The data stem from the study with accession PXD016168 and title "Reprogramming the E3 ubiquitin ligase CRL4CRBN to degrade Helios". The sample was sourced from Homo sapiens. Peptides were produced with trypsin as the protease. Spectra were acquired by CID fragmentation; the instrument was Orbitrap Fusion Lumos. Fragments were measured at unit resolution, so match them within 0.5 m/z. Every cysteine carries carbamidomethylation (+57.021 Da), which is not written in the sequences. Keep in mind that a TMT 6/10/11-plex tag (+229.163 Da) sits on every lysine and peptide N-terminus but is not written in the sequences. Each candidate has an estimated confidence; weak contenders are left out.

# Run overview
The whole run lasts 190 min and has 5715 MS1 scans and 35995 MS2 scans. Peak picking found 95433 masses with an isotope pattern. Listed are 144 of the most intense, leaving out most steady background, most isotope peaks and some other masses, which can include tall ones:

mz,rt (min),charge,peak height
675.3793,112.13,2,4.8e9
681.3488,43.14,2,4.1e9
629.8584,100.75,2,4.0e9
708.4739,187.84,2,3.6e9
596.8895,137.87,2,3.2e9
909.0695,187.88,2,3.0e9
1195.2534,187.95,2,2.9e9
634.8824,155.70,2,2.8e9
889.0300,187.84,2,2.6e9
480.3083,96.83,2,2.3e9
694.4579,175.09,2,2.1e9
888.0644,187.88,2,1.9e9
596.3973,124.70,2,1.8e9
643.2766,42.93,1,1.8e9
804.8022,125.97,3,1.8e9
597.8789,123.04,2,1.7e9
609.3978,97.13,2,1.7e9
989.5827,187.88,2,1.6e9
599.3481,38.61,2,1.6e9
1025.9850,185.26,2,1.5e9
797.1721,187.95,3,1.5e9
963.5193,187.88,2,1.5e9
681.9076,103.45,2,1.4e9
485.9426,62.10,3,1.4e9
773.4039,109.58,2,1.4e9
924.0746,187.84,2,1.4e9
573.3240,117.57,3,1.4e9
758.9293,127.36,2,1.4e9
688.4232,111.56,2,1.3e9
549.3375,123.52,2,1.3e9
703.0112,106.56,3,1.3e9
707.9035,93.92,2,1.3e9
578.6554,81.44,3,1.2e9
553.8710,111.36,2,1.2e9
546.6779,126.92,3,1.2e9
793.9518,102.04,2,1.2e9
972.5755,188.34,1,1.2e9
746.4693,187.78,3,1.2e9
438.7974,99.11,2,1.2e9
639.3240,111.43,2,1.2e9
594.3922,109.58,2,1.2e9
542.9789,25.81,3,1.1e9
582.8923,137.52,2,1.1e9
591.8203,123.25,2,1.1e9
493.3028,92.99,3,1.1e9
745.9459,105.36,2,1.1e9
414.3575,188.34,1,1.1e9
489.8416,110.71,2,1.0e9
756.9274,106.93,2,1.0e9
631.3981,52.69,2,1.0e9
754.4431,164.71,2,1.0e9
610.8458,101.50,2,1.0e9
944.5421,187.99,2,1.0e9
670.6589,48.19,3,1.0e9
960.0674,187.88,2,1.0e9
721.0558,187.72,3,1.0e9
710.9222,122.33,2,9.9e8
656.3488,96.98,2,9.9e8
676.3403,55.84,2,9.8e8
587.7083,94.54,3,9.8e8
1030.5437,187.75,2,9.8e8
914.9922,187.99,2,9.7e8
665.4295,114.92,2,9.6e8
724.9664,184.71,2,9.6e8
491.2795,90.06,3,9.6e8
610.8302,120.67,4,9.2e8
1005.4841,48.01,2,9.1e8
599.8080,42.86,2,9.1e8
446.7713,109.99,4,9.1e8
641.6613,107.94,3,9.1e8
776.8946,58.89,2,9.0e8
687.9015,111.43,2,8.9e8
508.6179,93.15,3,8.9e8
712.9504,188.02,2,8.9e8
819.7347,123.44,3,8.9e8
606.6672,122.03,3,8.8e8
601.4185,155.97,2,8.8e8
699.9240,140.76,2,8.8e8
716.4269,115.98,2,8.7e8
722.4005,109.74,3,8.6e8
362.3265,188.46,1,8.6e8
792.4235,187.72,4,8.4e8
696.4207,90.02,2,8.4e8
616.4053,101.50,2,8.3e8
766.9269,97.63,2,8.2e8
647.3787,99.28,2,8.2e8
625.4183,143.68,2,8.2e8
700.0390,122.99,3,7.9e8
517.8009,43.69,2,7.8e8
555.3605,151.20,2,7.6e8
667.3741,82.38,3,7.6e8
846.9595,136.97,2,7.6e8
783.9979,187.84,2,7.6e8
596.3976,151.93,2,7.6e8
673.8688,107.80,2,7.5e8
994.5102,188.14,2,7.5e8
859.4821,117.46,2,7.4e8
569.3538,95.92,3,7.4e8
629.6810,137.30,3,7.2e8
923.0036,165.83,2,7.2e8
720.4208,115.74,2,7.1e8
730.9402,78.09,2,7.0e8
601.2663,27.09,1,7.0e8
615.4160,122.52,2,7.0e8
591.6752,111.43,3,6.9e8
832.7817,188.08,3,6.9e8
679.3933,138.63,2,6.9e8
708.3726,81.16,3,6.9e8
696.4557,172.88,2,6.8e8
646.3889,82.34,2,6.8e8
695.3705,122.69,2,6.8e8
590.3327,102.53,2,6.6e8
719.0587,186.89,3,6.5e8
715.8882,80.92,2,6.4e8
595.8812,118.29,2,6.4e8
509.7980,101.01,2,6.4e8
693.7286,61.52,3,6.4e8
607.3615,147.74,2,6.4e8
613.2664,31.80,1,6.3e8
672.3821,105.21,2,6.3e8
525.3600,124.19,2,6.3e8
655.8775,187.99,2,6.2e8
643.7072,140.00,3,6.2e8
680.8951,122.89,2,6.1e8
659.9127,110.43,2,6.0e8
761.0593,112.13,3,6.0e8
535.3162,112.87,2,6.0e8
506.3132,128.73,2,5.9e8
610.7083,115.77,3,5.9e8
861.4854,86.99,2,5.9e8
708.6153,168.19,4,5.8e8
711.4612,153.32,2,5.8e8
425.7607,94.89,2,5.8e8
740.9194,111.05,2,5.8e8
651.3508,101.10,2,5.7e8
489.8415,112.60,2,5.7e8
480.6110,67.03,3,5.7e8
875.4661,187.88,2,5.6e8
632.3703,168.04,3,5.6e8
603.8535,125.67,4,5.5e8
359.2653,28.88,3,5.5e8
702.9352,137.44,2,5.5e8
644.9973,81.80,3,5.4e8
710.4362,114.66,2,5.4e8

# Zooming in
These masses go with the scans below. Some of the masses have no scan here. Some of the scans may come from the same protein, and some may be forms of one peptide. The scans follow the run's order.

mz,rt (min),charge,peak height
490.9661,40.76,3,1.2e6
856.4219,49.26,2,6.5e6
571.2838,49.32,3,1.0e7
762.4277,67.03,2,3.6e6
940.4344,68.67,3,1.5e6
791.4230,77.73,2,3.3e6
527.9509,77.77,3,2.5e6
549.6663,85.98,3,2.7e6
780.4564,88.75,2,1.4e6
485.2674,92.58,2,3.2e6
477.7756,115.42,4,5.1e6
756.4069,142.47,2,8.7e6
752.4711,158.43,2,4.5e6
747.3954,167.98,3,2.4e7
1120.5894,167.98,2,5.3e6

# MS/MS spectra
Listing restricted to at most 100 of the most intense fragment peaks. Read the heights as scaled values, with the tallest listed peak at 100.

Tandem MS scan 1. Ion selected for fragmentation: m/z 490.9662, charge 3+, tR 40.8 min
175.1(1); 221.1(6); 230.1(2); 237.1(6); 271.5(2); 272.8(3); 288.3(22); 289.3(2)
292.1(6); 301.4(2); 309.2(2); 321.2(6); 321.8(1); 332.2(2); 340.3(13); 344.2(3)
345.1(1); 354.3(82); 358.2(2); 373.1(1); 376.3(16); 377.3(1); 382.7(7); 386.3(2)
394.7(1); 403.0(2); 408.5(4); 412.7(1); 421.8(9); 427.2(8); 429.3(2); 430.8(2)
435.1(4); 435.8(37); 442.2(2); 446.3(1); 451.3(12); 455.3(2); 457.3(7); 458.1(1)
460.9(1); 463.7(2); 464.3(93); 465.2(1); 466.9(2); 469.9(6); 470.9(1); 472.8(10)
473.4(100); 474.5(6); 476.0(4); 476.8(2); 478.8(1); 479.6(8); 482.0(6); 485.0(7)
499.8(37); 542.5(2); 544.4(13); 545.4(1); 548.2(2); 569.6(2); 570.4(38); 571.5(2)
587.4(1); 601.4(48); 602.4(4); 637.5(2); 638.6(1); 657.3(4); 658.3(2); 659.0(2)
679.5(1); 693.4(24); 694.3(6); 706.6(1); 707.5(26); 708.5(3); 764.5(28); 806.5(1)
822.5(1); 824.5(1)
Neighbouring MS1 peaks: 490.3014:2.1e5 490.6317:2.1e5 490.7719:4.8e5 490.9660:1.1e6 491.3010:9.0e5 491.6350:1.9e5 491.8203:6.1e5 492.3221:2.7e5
Possible identities:
* QVIHYGAPK (confidence 99%)
Fragment matches: b4++ = 354.3, y1+ = 376.3, y1+ isotope = 377.3, y5++ = 382.7, b5++ = 435.8, y6++ = 451.3, b2+ = 457.3, b6++ = 464.3, y2+ = 473.4, y2+ isotope = 474.5, b7++ = 499.8, a3+ = 542.5, y3+ = 544.4, y3+ isotope = 545.4, b3+ = 570.4, b3+ isotope = 571.5, y4+ = 601.4, y4+ isotope = 602.4, b4+ = 707.5, b4+ isotope = 708.5, y5+ = 764.5

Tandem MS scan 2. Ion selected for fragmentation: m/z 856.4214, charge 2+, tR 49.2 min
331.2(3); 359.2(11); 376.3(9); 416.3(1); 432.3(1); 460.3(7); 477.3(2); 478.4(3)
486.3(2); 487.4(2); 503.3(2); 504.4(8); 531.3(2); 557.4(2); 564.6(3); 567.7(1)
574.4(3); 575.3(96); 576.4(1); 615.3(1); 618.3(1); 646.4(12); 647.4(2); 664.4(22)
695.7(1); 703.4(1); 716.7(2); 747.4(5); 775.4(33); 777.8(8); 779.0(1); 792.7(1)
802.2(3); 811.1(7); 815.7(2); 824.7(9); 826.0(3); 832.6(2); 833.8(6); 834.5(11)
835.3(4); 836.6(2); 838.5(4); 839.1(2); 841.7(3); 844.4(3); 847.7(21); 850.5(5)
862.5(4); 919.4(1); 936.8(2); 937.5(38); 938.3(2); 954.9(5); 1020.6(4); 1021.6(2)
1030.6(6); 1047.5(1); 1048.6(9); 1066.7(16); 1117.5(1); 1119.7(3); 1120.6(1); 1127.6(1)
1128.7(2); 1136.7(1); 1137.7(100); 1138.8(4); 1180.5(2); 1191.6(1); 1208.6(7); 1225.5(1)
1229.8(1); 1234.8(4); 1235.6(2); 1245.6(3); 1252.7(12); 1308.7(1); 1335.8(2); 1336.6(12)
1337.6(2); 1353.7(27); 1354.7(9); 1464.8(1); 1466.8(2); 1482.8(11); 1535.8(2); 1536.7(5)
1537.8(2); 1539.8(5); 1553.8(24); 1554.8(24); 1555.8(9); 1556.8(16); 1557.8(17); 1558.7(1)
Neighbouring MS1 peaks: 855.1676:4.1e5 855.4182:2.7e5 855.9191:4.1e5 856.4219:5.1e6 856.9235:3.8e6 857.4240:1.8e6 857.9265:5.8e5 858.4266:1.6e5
Possible identities:
* ETDAESWCQK (confidence 99%)
Fragment matches: a1+ = 331.2, b1+ = 359.2, y1+ = 376.3, b2+ = 460.3, y2-NH3+ = 487.4, y2+ = 504.4, b3-H2O+ = 557.4, b3+ = 575.3, b3+ isotope = 576.4, b4+ = 646.4, y3+ = 664.4, a5+ = 747.4, b5+ = 775.4, a6+ = 834.5, b6-H2O+ = 844.4, precursor-H2O++ = 847.7, y4+ = 850.5, b6+ = 862.5, y5+ = 937.5, a7+ = 1020.6, b7-H2O+ = 1030.6, b7+ = 1048.6, y6+ = 1066.7, y7-H2O+ = 1119.7, y7+ = 1137.7, y7+ isotope = 1138.8, b8+ = 1208.6, y8-H2O+ = 1234.8, y8+ = 1252.7, b9+ = 1336.6, b9+ isotope = 1337.6, y9+ = 1353.7, y9+ isotope = 1354.7

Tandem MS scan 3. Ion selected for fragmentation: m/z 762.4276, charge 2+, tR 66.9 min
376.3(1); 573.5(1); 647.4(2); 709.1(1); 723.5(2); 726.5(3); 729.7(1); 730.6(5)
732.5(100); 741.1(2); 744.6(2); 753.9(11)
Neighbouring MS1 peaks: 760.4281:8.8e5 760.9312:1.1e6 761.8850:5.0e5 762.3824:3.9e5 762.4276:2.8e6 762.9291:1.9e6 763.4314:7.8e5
Possible identities:
* FAVSAEAENK (confidence 60%)
* something else (confidence 40%)
Fragment matches: -

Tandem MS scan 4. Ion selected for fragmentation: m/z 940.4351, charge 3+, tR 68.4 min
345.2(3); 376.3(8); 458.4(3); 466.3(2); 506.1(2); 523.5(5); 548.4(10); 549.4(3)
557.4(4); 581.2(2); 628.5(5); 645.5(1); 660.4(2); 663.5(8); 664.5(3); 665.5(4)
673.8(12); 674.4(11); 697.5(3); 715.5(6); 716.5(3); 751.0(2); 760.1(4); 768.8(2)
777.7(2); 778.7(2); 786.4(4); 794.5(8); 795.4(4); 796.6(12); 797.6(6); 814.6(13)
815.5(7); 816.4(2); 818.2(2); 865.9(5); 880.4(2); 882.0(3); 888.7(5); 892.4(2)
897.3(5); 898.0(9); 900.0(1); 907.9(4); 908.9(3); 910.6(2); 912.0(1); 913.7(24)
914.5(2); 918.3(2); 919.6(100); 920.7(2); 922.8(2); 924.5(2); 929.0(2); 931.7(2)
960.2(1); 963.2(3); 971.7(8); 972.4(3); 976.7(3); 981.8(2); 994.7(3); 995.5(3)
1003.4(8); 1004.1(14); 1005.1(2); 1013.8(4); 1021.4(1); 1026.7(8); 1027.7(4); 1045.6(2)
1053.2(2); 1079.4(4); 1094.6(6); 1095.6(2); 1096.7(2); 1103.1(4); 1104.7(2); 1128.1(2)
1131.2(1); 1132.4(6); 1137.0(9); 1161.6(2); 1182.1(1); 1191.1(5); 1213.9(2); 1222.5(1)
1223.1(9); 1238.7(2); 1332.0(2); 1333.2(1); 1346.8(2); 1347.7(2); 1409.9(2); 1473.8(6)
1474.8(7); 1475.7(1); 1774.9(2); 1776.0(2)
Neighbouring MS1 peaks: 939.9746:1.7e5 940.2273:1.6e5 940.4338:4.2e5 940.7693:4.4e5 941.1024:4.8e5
Possible identities:
* DLVASVPDM[Oxidation]QGDGEDNHMDGDK (confidence 99%)
Fragment matches: b1+ = 345.2, y1+ = 376.3, b2+ = 458.4, y6++ = 466.3, y3+ = 548.4, y3+ isotope = 549.4, b3+ = 557.4, b4+ = 628.5, y4+ = 663.5, y4+ isotope = 664.5, y10++ = 673.8, b5-H2O+ = 697.5, b5+ = 715.5, b5+ isotope = 716.5, y12++ = 760.1, y5+ = 794.5, y5+ isotope = 795.4, b6-H2O+ = 796.6, b6-H2O+ isotope = 797.6, b6+ = 814.6, b6+ isotope = 815.5, y6-H2O+ = 913.7, y6-H2O+ isotope = 914.5, y16++ = 1003.4, b8+ = 1026.7, b8+ isotope = 1027.7, y17++ = 1053.2, y18++ = 1096.7, b19++ = 1137.0, y10+ = 1346.8, y10+ isotope = 1347.7, b12+ = 1473.8, b12+ isotope = 1474.8, b15+ = 1774.9, b15+ isotope = 1776.0

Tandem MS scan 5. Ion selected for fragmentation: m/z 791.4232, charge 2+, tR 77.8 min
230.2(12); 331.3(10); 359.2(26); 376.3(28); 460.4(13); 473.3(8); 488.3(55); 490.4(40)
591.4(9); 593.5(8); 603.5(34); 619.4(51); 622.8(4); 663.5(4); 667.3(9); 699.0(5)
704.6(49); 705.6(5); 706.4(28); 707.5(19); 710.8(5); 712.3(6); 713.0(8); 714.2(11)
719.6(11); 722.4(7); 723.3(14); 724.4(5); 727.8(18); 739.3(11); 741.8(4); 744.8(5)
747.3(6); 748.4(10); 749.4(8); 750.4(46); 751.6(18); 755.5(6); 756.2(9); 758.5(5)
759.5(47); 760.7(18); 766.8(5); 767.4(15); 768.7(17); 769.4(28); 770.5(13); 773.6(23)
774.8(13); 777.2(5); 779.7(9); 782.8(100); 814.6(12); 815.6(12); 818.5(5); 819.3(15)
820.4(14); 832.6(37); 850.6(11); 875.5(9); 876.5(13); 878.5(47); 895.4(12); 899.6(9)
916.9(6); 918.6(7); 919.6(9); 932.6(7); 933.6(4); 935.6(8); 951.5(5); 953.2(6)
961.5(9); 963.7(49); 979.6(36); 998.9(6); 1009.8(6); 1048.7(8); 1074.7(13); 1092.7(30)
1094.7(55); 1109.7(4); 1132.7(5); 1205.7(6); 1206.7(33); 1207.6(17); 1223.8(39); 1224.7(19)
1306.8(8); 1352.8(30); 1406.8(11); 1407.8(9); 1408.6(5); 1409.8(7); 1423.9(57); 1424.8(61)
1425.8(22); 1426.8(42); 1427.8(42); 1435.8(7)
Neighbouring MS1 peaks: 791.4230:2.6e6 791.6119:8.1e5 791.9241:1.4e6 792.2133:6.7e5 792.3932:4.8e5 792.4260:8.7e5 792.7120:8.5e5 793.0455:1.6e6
Possible identities:
* EEMMQTLNK (confidence 99%)
Fragment matches: a1+ = 331.3, b1+ = 359.2, y1+ = 376.3, a2+ = 460.4, b2+ = 488.3, y2+ = 490.4, a3+ = 591.4, y3+ = 603.5, b3+ = 619.4, y4+ = 704.6, y4+ isotope = 705.6, a4+ = 722.4, b4+ = 750.4, b4+ isotope = 751.6, precursor-H2O++ = 782.8, y5-H2O+ = 814.6, y5+ = 832.6, b5+ = 878.5, a6+ = 951.5, b6-H2O+ = 961.5, y6+ = 963.7, b6+ = 979.6, b7-H2O+ = 1074.7, b7+ = 1092.7, y7+ = 1094.7, y8-H2O+ = 1205.7, b8+ = 1206.7, b8+ isotope = 1207.6, y8+ = 1223.8, y8+ isotope = 1224.7

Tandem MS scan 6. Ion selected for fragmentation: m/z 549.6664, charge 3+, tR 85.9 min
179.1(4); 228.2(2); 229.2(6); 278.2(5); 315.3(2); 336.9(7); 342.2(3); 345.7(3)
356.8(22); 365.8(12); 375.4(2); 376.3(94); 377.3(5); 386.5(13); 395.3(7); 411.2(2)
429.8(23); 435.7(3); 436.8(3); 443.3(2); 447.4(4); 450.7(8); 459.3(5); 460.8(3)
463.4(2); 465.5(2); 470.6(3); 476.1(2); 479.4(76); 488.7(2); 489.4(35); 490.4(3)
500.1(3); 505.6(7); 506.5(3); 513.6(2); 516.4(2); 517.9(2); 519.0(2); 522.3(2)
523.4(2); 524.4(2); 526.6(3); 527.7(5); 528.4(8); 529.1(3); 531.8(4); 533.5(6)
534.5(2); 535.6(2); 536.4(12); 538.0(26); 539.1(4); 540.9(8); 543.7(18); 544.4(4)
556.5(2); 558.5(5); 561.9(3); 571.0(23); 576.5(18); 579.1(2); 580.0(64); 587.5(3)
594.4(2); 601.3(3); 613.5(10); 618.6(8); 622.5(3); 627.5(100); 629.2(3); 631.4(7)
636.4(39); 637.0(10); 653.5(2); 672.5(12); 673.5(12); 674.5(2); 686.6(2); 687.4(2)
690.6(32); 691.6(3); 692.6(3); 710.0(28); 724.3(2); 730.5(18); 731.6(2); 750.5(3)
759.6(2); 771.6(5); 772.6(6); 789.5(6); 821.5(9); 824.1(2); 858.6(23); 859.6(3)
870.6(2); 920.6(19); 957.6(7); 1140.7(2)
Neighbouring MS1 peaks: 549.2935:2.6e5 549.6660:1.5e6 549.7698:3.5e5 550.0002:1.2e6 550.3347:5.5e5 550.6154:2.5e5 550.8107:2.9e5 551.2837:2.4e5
Possible identities:
* GGSISVQVNSIK (confidence 99%)
Fragment matches: b6-H2O++ = 356.8, b6++ = 365.8, y1+ = 376.3, y1+ isotope = 377.3, y5++ = 395.3, b7++ = 429.8, y6++ = 459.3, b8++ = 479.4, y2+ = 489.4, y2+ isotope = 490.4, b9++ = 536.4, b4+ = 544.4, y3-H2O+ = 558.5, b10-H2O++ = 571.0, y3+ = 576.5, b10++ = 580.0, b11-H2O++ = 627.5, b5+ = 631.4, b11++ = 636.4, y4-NH3+ = 673.5, y4-NH3+ isotope = 674.5, y4+ = 690.6, y4+ isotope = 691.6, b6+ = 730.5, b6+ isotope = 731.6, y5-H2O+ = 771.6, y5-NH3+ = 772.6, y5+ = 789.5, b7+ = 858.6, b7+ isotope = 859.6, b8+ = 957.6, b10-H2O+ = 1140.7

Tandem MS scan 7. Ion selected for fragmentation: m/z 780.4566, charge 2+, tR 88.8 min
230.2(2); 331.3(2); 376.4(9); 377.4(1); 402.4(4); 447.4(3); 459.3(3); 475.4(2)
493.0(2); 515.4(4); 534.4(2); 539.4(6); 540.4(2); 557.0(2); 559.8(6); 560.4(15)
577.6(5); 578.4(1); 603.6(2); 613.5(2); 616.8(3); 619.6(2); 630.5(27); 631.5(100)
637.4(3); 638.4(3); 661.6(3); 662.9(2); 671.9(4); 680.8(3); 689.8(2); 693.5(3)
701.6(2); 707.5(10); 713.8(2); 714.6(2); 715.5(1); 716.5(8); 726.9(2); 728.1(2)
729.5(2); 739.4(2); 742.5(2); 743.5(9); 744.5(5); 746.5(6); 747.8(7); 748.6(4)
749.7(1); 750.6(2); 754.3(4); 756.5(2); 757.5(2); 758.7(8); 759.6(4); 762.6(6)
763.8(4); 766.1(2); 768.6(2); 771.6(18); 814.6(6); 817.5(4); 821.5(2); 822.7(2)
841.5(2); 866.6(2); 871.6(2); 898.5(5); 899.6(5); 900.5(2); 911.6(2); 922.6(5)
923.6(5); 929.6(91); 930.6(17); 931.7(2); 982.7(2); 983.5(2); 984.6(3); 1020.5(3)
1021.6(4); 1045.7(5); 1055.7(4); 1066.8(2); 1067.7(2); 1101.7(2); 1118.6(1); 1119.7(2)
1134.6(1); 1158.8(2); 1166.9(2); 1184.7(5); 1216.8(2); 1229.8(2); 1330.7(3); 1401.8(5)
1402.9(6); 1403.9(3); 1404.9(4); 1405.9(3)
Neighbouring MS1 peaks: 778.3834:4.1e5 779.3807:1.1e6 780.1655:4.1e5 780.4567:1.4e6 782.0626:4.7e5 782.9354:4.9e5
Possible identities:
* TALDLADPSAK (confidence 99%)
Fragment matches: b1+ = 331.3, y1+ = 376.4, y1+ isotope = 377.4, b2+ = 402.4, y2+ = 447.4, b3+ = 515.4, y3+ = 534.4, b4+ = 630.5, y4+ = 631.5, b5+ = 743.5, b5+ isotope = 744.5, y5+ = 746.5, precursor-H2O++ = 771.6, b6+ = 814.6, y6+ = 817.5, b7+ = 929.6, y7+ = 930.6, y7+ isotope = 931.7, y8+ = 1045.7, y9+ = 1158.8, b10+ = 1184.7, y10+ = 1229.8

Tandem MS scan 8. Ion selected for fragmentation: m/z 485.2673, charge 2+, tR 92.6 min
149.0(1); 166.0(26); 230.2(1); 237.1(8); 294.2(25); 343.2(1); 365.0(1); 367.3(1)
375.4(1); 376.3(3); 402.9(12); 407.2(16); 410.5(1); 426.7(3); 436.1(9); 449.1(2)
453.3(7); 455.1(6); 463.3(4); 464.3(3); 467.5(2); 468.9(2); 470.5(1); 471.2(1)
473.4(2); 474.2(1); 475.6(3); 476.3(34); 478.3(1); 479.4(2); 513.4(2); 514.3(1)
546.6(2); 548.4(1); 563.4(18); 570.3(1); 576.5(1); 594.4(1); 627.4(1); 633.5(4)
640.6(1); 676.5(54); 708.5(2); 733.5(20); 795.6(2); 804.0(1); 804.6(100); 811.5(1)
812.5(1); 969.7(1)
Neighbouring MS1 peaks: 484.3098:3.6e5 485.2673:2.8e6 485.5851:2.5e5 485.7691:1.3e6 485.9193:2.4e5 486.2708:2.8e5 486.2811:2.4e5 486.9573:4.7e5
Possible identities:
* IGYLGAM[Oxidation] (confidence 99%)
Fragment matches: y1+ = 166.0, y2+ = 237.1, y3+ = 294.2, y4+ = 407.2, precursor-H2O++ = 476.3, b3+ = 563.4, b4+ = 676.5, b5+ = 733.5, b6+ = 804.6

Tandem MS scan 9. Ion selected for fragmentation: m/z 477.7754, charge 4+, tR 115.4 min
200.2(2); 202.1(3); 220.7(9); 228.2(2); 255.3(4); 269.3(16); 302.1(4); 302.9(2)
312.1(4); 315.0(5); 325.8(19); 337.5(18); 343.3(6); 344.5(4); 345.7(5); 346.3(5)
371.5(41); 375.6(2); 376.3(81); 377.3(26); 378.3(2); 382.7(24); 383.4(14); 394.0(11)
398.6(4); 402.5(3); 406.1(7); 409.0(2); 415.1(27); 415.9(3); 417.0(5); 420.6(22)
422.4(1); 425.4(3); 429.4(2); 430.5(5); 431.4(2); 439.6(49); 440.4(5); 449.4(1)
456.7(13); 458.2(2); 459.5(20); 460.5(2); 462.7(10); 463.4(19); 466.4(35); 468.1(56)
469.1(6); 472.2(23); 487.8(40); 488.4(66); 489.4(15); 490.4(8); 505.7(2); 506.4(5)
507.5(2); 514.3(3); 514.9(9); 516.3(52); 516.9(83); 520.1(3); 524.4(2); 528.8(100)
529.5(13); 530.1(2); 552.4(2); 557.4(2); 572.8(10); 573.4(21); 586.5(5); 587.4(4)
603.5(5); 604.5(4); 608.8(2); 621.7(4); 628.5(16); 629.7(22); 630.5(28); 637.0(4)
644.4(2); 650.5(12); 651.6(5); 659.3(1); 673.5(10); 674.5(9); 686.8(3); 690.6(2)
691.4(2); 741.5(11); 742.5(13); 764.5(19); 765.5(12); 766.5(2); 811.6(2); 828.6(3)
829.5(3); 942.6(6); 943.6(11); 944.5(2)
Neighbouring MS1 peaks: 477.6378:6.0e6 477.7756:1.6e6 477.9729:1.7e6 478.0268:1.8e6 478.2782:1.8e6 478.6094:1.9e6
Possible identities:
* IPPLNLGPPSFPHHR (confidence 99%)
Fragment matches: y2+ = 312.1, y8+++ or b4++ = 325.8, b1+ = 343.3, y11+++ = 420.6, y7++ = 439.6, b7++ = 468.1, y8++ = 487.8, y9++ or b8++ = 516.3, y10++ = 572.8, b4+ = 650.5, b4+ isotope = 651.6, b5+ = 764.5, b5+ isotope = 765.5

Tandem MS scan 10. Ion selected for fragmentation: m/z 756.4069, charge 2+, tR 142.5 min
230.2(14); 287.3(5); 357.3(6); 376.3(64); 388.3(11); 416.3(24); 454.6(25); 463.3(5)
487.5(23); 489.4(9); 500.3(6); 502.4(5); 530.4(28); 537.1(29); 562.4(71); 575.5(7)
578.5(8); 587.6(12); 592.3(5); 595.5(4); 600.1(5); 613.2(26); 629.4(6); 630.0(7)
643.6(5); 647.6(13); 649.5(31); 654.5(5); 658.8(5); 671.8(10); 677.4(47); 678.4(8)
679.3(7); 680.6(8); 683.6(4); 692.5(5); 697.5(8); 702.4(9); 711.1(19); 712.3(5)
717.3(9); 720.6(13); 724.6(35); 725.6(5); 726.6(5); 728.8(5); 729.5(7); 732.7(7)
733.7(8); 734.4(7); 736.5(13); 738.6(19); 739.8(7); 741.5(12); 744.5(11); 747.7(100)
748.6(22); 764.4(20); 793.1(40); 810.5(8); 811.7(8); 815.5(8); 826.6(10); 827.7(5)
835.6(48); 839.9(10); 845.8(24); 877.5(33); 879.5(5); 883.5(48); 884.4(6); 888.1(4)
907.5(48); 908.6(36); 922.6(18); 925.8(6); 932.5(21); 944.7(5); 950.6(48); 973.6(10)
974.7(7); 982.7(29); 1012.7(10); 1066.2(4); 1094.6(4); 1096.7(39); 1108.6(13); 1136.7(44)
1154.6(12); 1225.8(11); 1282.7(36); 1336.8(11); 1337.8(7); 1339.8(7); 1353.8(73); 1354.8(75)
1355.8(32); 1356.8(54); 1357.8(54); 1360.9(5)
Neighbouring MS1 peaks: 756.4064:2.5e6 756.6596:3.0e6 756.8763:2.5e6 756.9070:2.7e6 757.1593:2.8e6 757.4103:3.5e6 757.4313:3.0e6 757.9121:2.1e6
Possible identities:
* GENFSWWK (confidence 99%)
Fragment matches: b1+ = 287.3, y1+ = 376.3, a2+ = 388.3, b2+ = 416.3, a3+ = 502.4, b3+ = 530.4, y2+ = 562.4, b4+ = 677.4, b4+ isotope = 678.4, a5+ = 736.5, precursor-H2O++ = 747.7, b5+ = 764.4, y4+ = 835.6, a6+ = 922.6, b6-H2O+ = 932.5, b6+ = 950.6, y5+ = 982.7, y6+ = 1096.7, b7+ = 1136.7, y7+ = 1225.8

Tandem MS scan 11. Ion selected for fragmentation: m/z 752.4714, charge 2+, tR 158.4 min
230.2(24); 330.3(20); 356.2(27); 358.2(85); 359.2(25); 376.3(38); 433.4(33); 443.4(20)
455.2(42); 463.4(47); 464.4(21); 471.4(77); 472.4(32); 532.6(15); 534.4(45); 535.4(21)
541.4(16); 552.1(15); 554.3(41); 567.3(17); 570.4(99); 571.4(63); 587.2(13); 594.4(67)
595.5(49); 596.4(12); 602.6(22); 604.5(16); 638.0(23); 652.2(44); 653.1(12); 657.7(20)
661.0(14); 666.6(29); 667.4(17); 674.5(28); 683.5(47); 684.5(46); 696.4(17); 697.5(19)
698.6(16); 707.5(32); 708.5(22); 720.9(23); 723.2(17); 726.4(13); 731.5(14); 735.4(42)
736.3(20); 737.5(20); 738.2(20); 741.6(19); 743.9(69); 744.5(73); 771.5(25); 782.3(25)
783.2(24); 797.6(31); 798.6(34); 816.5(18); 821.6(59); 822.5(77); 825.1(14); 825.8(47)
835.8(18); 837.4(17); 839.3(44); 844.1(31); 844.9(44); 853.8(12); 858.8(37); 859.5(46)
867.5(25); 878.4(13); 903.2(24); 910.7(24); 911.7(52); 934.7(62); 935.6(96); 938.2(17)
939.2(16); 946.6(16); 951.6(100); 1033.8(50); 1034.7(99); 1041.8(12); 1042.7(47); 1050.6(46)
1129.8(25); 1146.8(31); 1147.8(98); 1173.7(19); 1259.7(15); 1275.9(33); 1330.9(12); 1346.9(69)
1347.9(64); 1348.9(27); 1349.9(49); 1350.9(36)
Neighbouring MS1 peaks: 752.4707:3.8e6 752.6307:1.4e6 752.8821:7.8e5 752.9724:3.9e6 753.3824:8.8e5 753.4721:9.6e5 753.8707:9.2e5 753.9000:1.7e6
Possible identities:
* QIVINLMSK (confidence 99%)
Fragment matches: a1+ = 330.3, b1+ = 358.2, b1+ isotope = 359.2, y1+ = 376.3, a2+ = 443.4, y2+ = 463.4, b2+ = 471.4, b2+ isotope = 472.4, b3+ = 570.4, y3+ = 594.4, b4-NH3+ = 666.6, b4-NH3+ isotope = 667.4, b4+ = 683.5, y4+ = 707.5, precursor-H2O++ = 743.9, b5+ = 797.6, y5+ = 821.6, b6+ = 910.7, y6+ = 934.7, y7+ = 1033.8, b7+ = 1041.8, y8-NH3+ = 1129.8, y8+ = 1146.8

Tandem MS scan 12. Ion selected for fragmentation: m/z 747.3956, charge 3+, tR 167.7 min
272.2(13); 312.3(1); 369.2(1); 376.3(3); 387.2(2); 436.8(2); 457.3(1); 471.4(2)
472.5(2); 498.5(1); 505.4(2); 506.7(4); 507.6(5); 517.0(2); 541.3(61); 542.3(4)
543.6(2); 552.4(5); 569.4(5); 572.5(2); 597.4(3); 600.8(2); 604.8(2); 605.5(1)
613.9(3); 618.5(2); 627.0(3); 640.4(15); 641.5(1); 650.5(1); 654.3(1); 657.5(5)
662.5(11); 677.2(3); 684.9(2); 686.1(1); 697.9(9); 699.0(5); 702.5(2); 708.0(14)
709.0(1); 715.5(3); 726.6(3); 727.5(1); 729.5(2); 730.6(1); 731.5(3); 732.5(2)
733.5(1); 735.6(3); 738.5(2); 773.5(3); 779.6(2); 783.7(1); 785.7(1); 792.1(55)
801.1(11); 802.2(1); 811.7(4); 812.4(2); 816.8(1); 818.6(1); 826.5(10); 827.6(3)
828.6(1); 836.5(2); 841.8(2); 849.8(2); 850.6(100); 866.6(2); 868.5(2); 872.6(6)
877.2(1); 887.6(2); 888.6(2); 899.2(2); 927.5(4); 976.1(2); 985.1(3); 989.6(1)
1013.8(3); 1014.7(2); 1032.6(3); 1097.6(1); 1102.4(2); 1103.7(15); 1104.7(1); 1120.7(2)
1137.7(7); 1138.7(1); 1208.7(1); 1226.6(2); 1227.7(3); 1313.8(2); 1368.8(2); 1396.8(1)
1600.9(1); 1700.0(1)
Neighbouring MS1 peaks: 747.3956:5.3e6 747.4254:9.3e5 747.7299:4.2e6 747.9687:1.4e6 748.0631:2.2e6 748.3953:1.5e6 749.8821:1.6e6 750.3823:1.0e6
Possible identities:
* ISASNAVCAPLTWVPGDPR (confidence 99%)
Fragment matches: y2+ = 272.2, y5+ = 541.3, y5+ isotope = 542.3, b9++ = 552.4, y10++ = 569.4, y11++ = 604.8, y6+ = 640.4, y6+ isotope = 641.5, b11++ = 657.5, y12++ = 684.9, b12++ = 708.0, b6+ = 773.5, b13-H2O++ = 792.1, b13++ = 801.1, y7+ = 826.5, y7+ isotope = 827.6, b14++ = 850.6, b7+ = 872.6, y8+ = 927.5, b17-H2O++ = 976.1, b17++ = 985.1, b8+ = 1032.6, b9+ = 1103.7, b9+ isotope = 1104.7, y10+ = 1137.7, y10+ isotope = 1138.7, y11+ = 1208.7, b11+ = 1313.8, y12+ = 1368.8, b13+ = 1600.9

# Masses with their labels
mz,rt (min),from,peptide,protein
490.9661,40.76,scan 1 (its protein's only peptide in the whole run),QVIHYGAPK,WRN (rests on one peptide)
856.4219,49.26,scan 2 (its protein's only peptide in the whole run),ETDAESWCQK,TSEN54 (rests on one peptide)
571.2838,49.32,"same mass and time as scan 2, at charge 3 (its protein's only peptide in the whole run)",ETDAESWCQK,TSEN54 (rests on one peptide)
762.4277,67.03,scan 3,FAVSAEAENK (uncertain),"KHNYN, if the peptide is right"
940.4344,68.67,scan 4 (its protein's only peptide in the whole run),DLVASVPDM[Oxidation]QGDGEDNHMDGDK,DRAP1 (rests on one peptide)
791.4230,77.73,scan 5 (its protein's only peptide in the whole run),EEMMQTLNK,DAAM1 (rests on one peptide)
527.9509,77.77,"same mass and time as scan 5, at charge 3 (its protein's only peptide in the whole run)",EEMMQTLNK,DAAM1 (rests on one peptide)
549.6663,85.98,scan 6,GGSISVQVNSIK,NOLC1
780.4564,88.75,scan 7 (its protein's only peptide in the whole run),TALDLADPSAK,TNKS2 (rests on one peptide)
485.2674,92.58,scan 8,IGYLGAM[Oxidation],AP1G1
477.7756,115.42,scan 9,IPPLNLGPPSFPHHR,MAN1A2
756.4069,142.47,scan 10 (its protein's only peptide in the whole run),GENFSWWK,NUDT18 (rests on one peptide)
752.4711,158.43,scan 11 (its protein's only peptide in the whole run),QIVINLMSK,FIGNL1 (rests on one peptide)
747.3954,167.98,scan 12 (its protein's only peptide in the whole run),ISASNAVCAPLTWVPGDPR,MED4 (rests on one peptide)
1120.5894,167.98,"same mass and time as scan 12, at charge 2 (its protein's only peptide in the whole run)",ISASNAVCAPLTWVPGDPR,MED4 (rests on one peptide)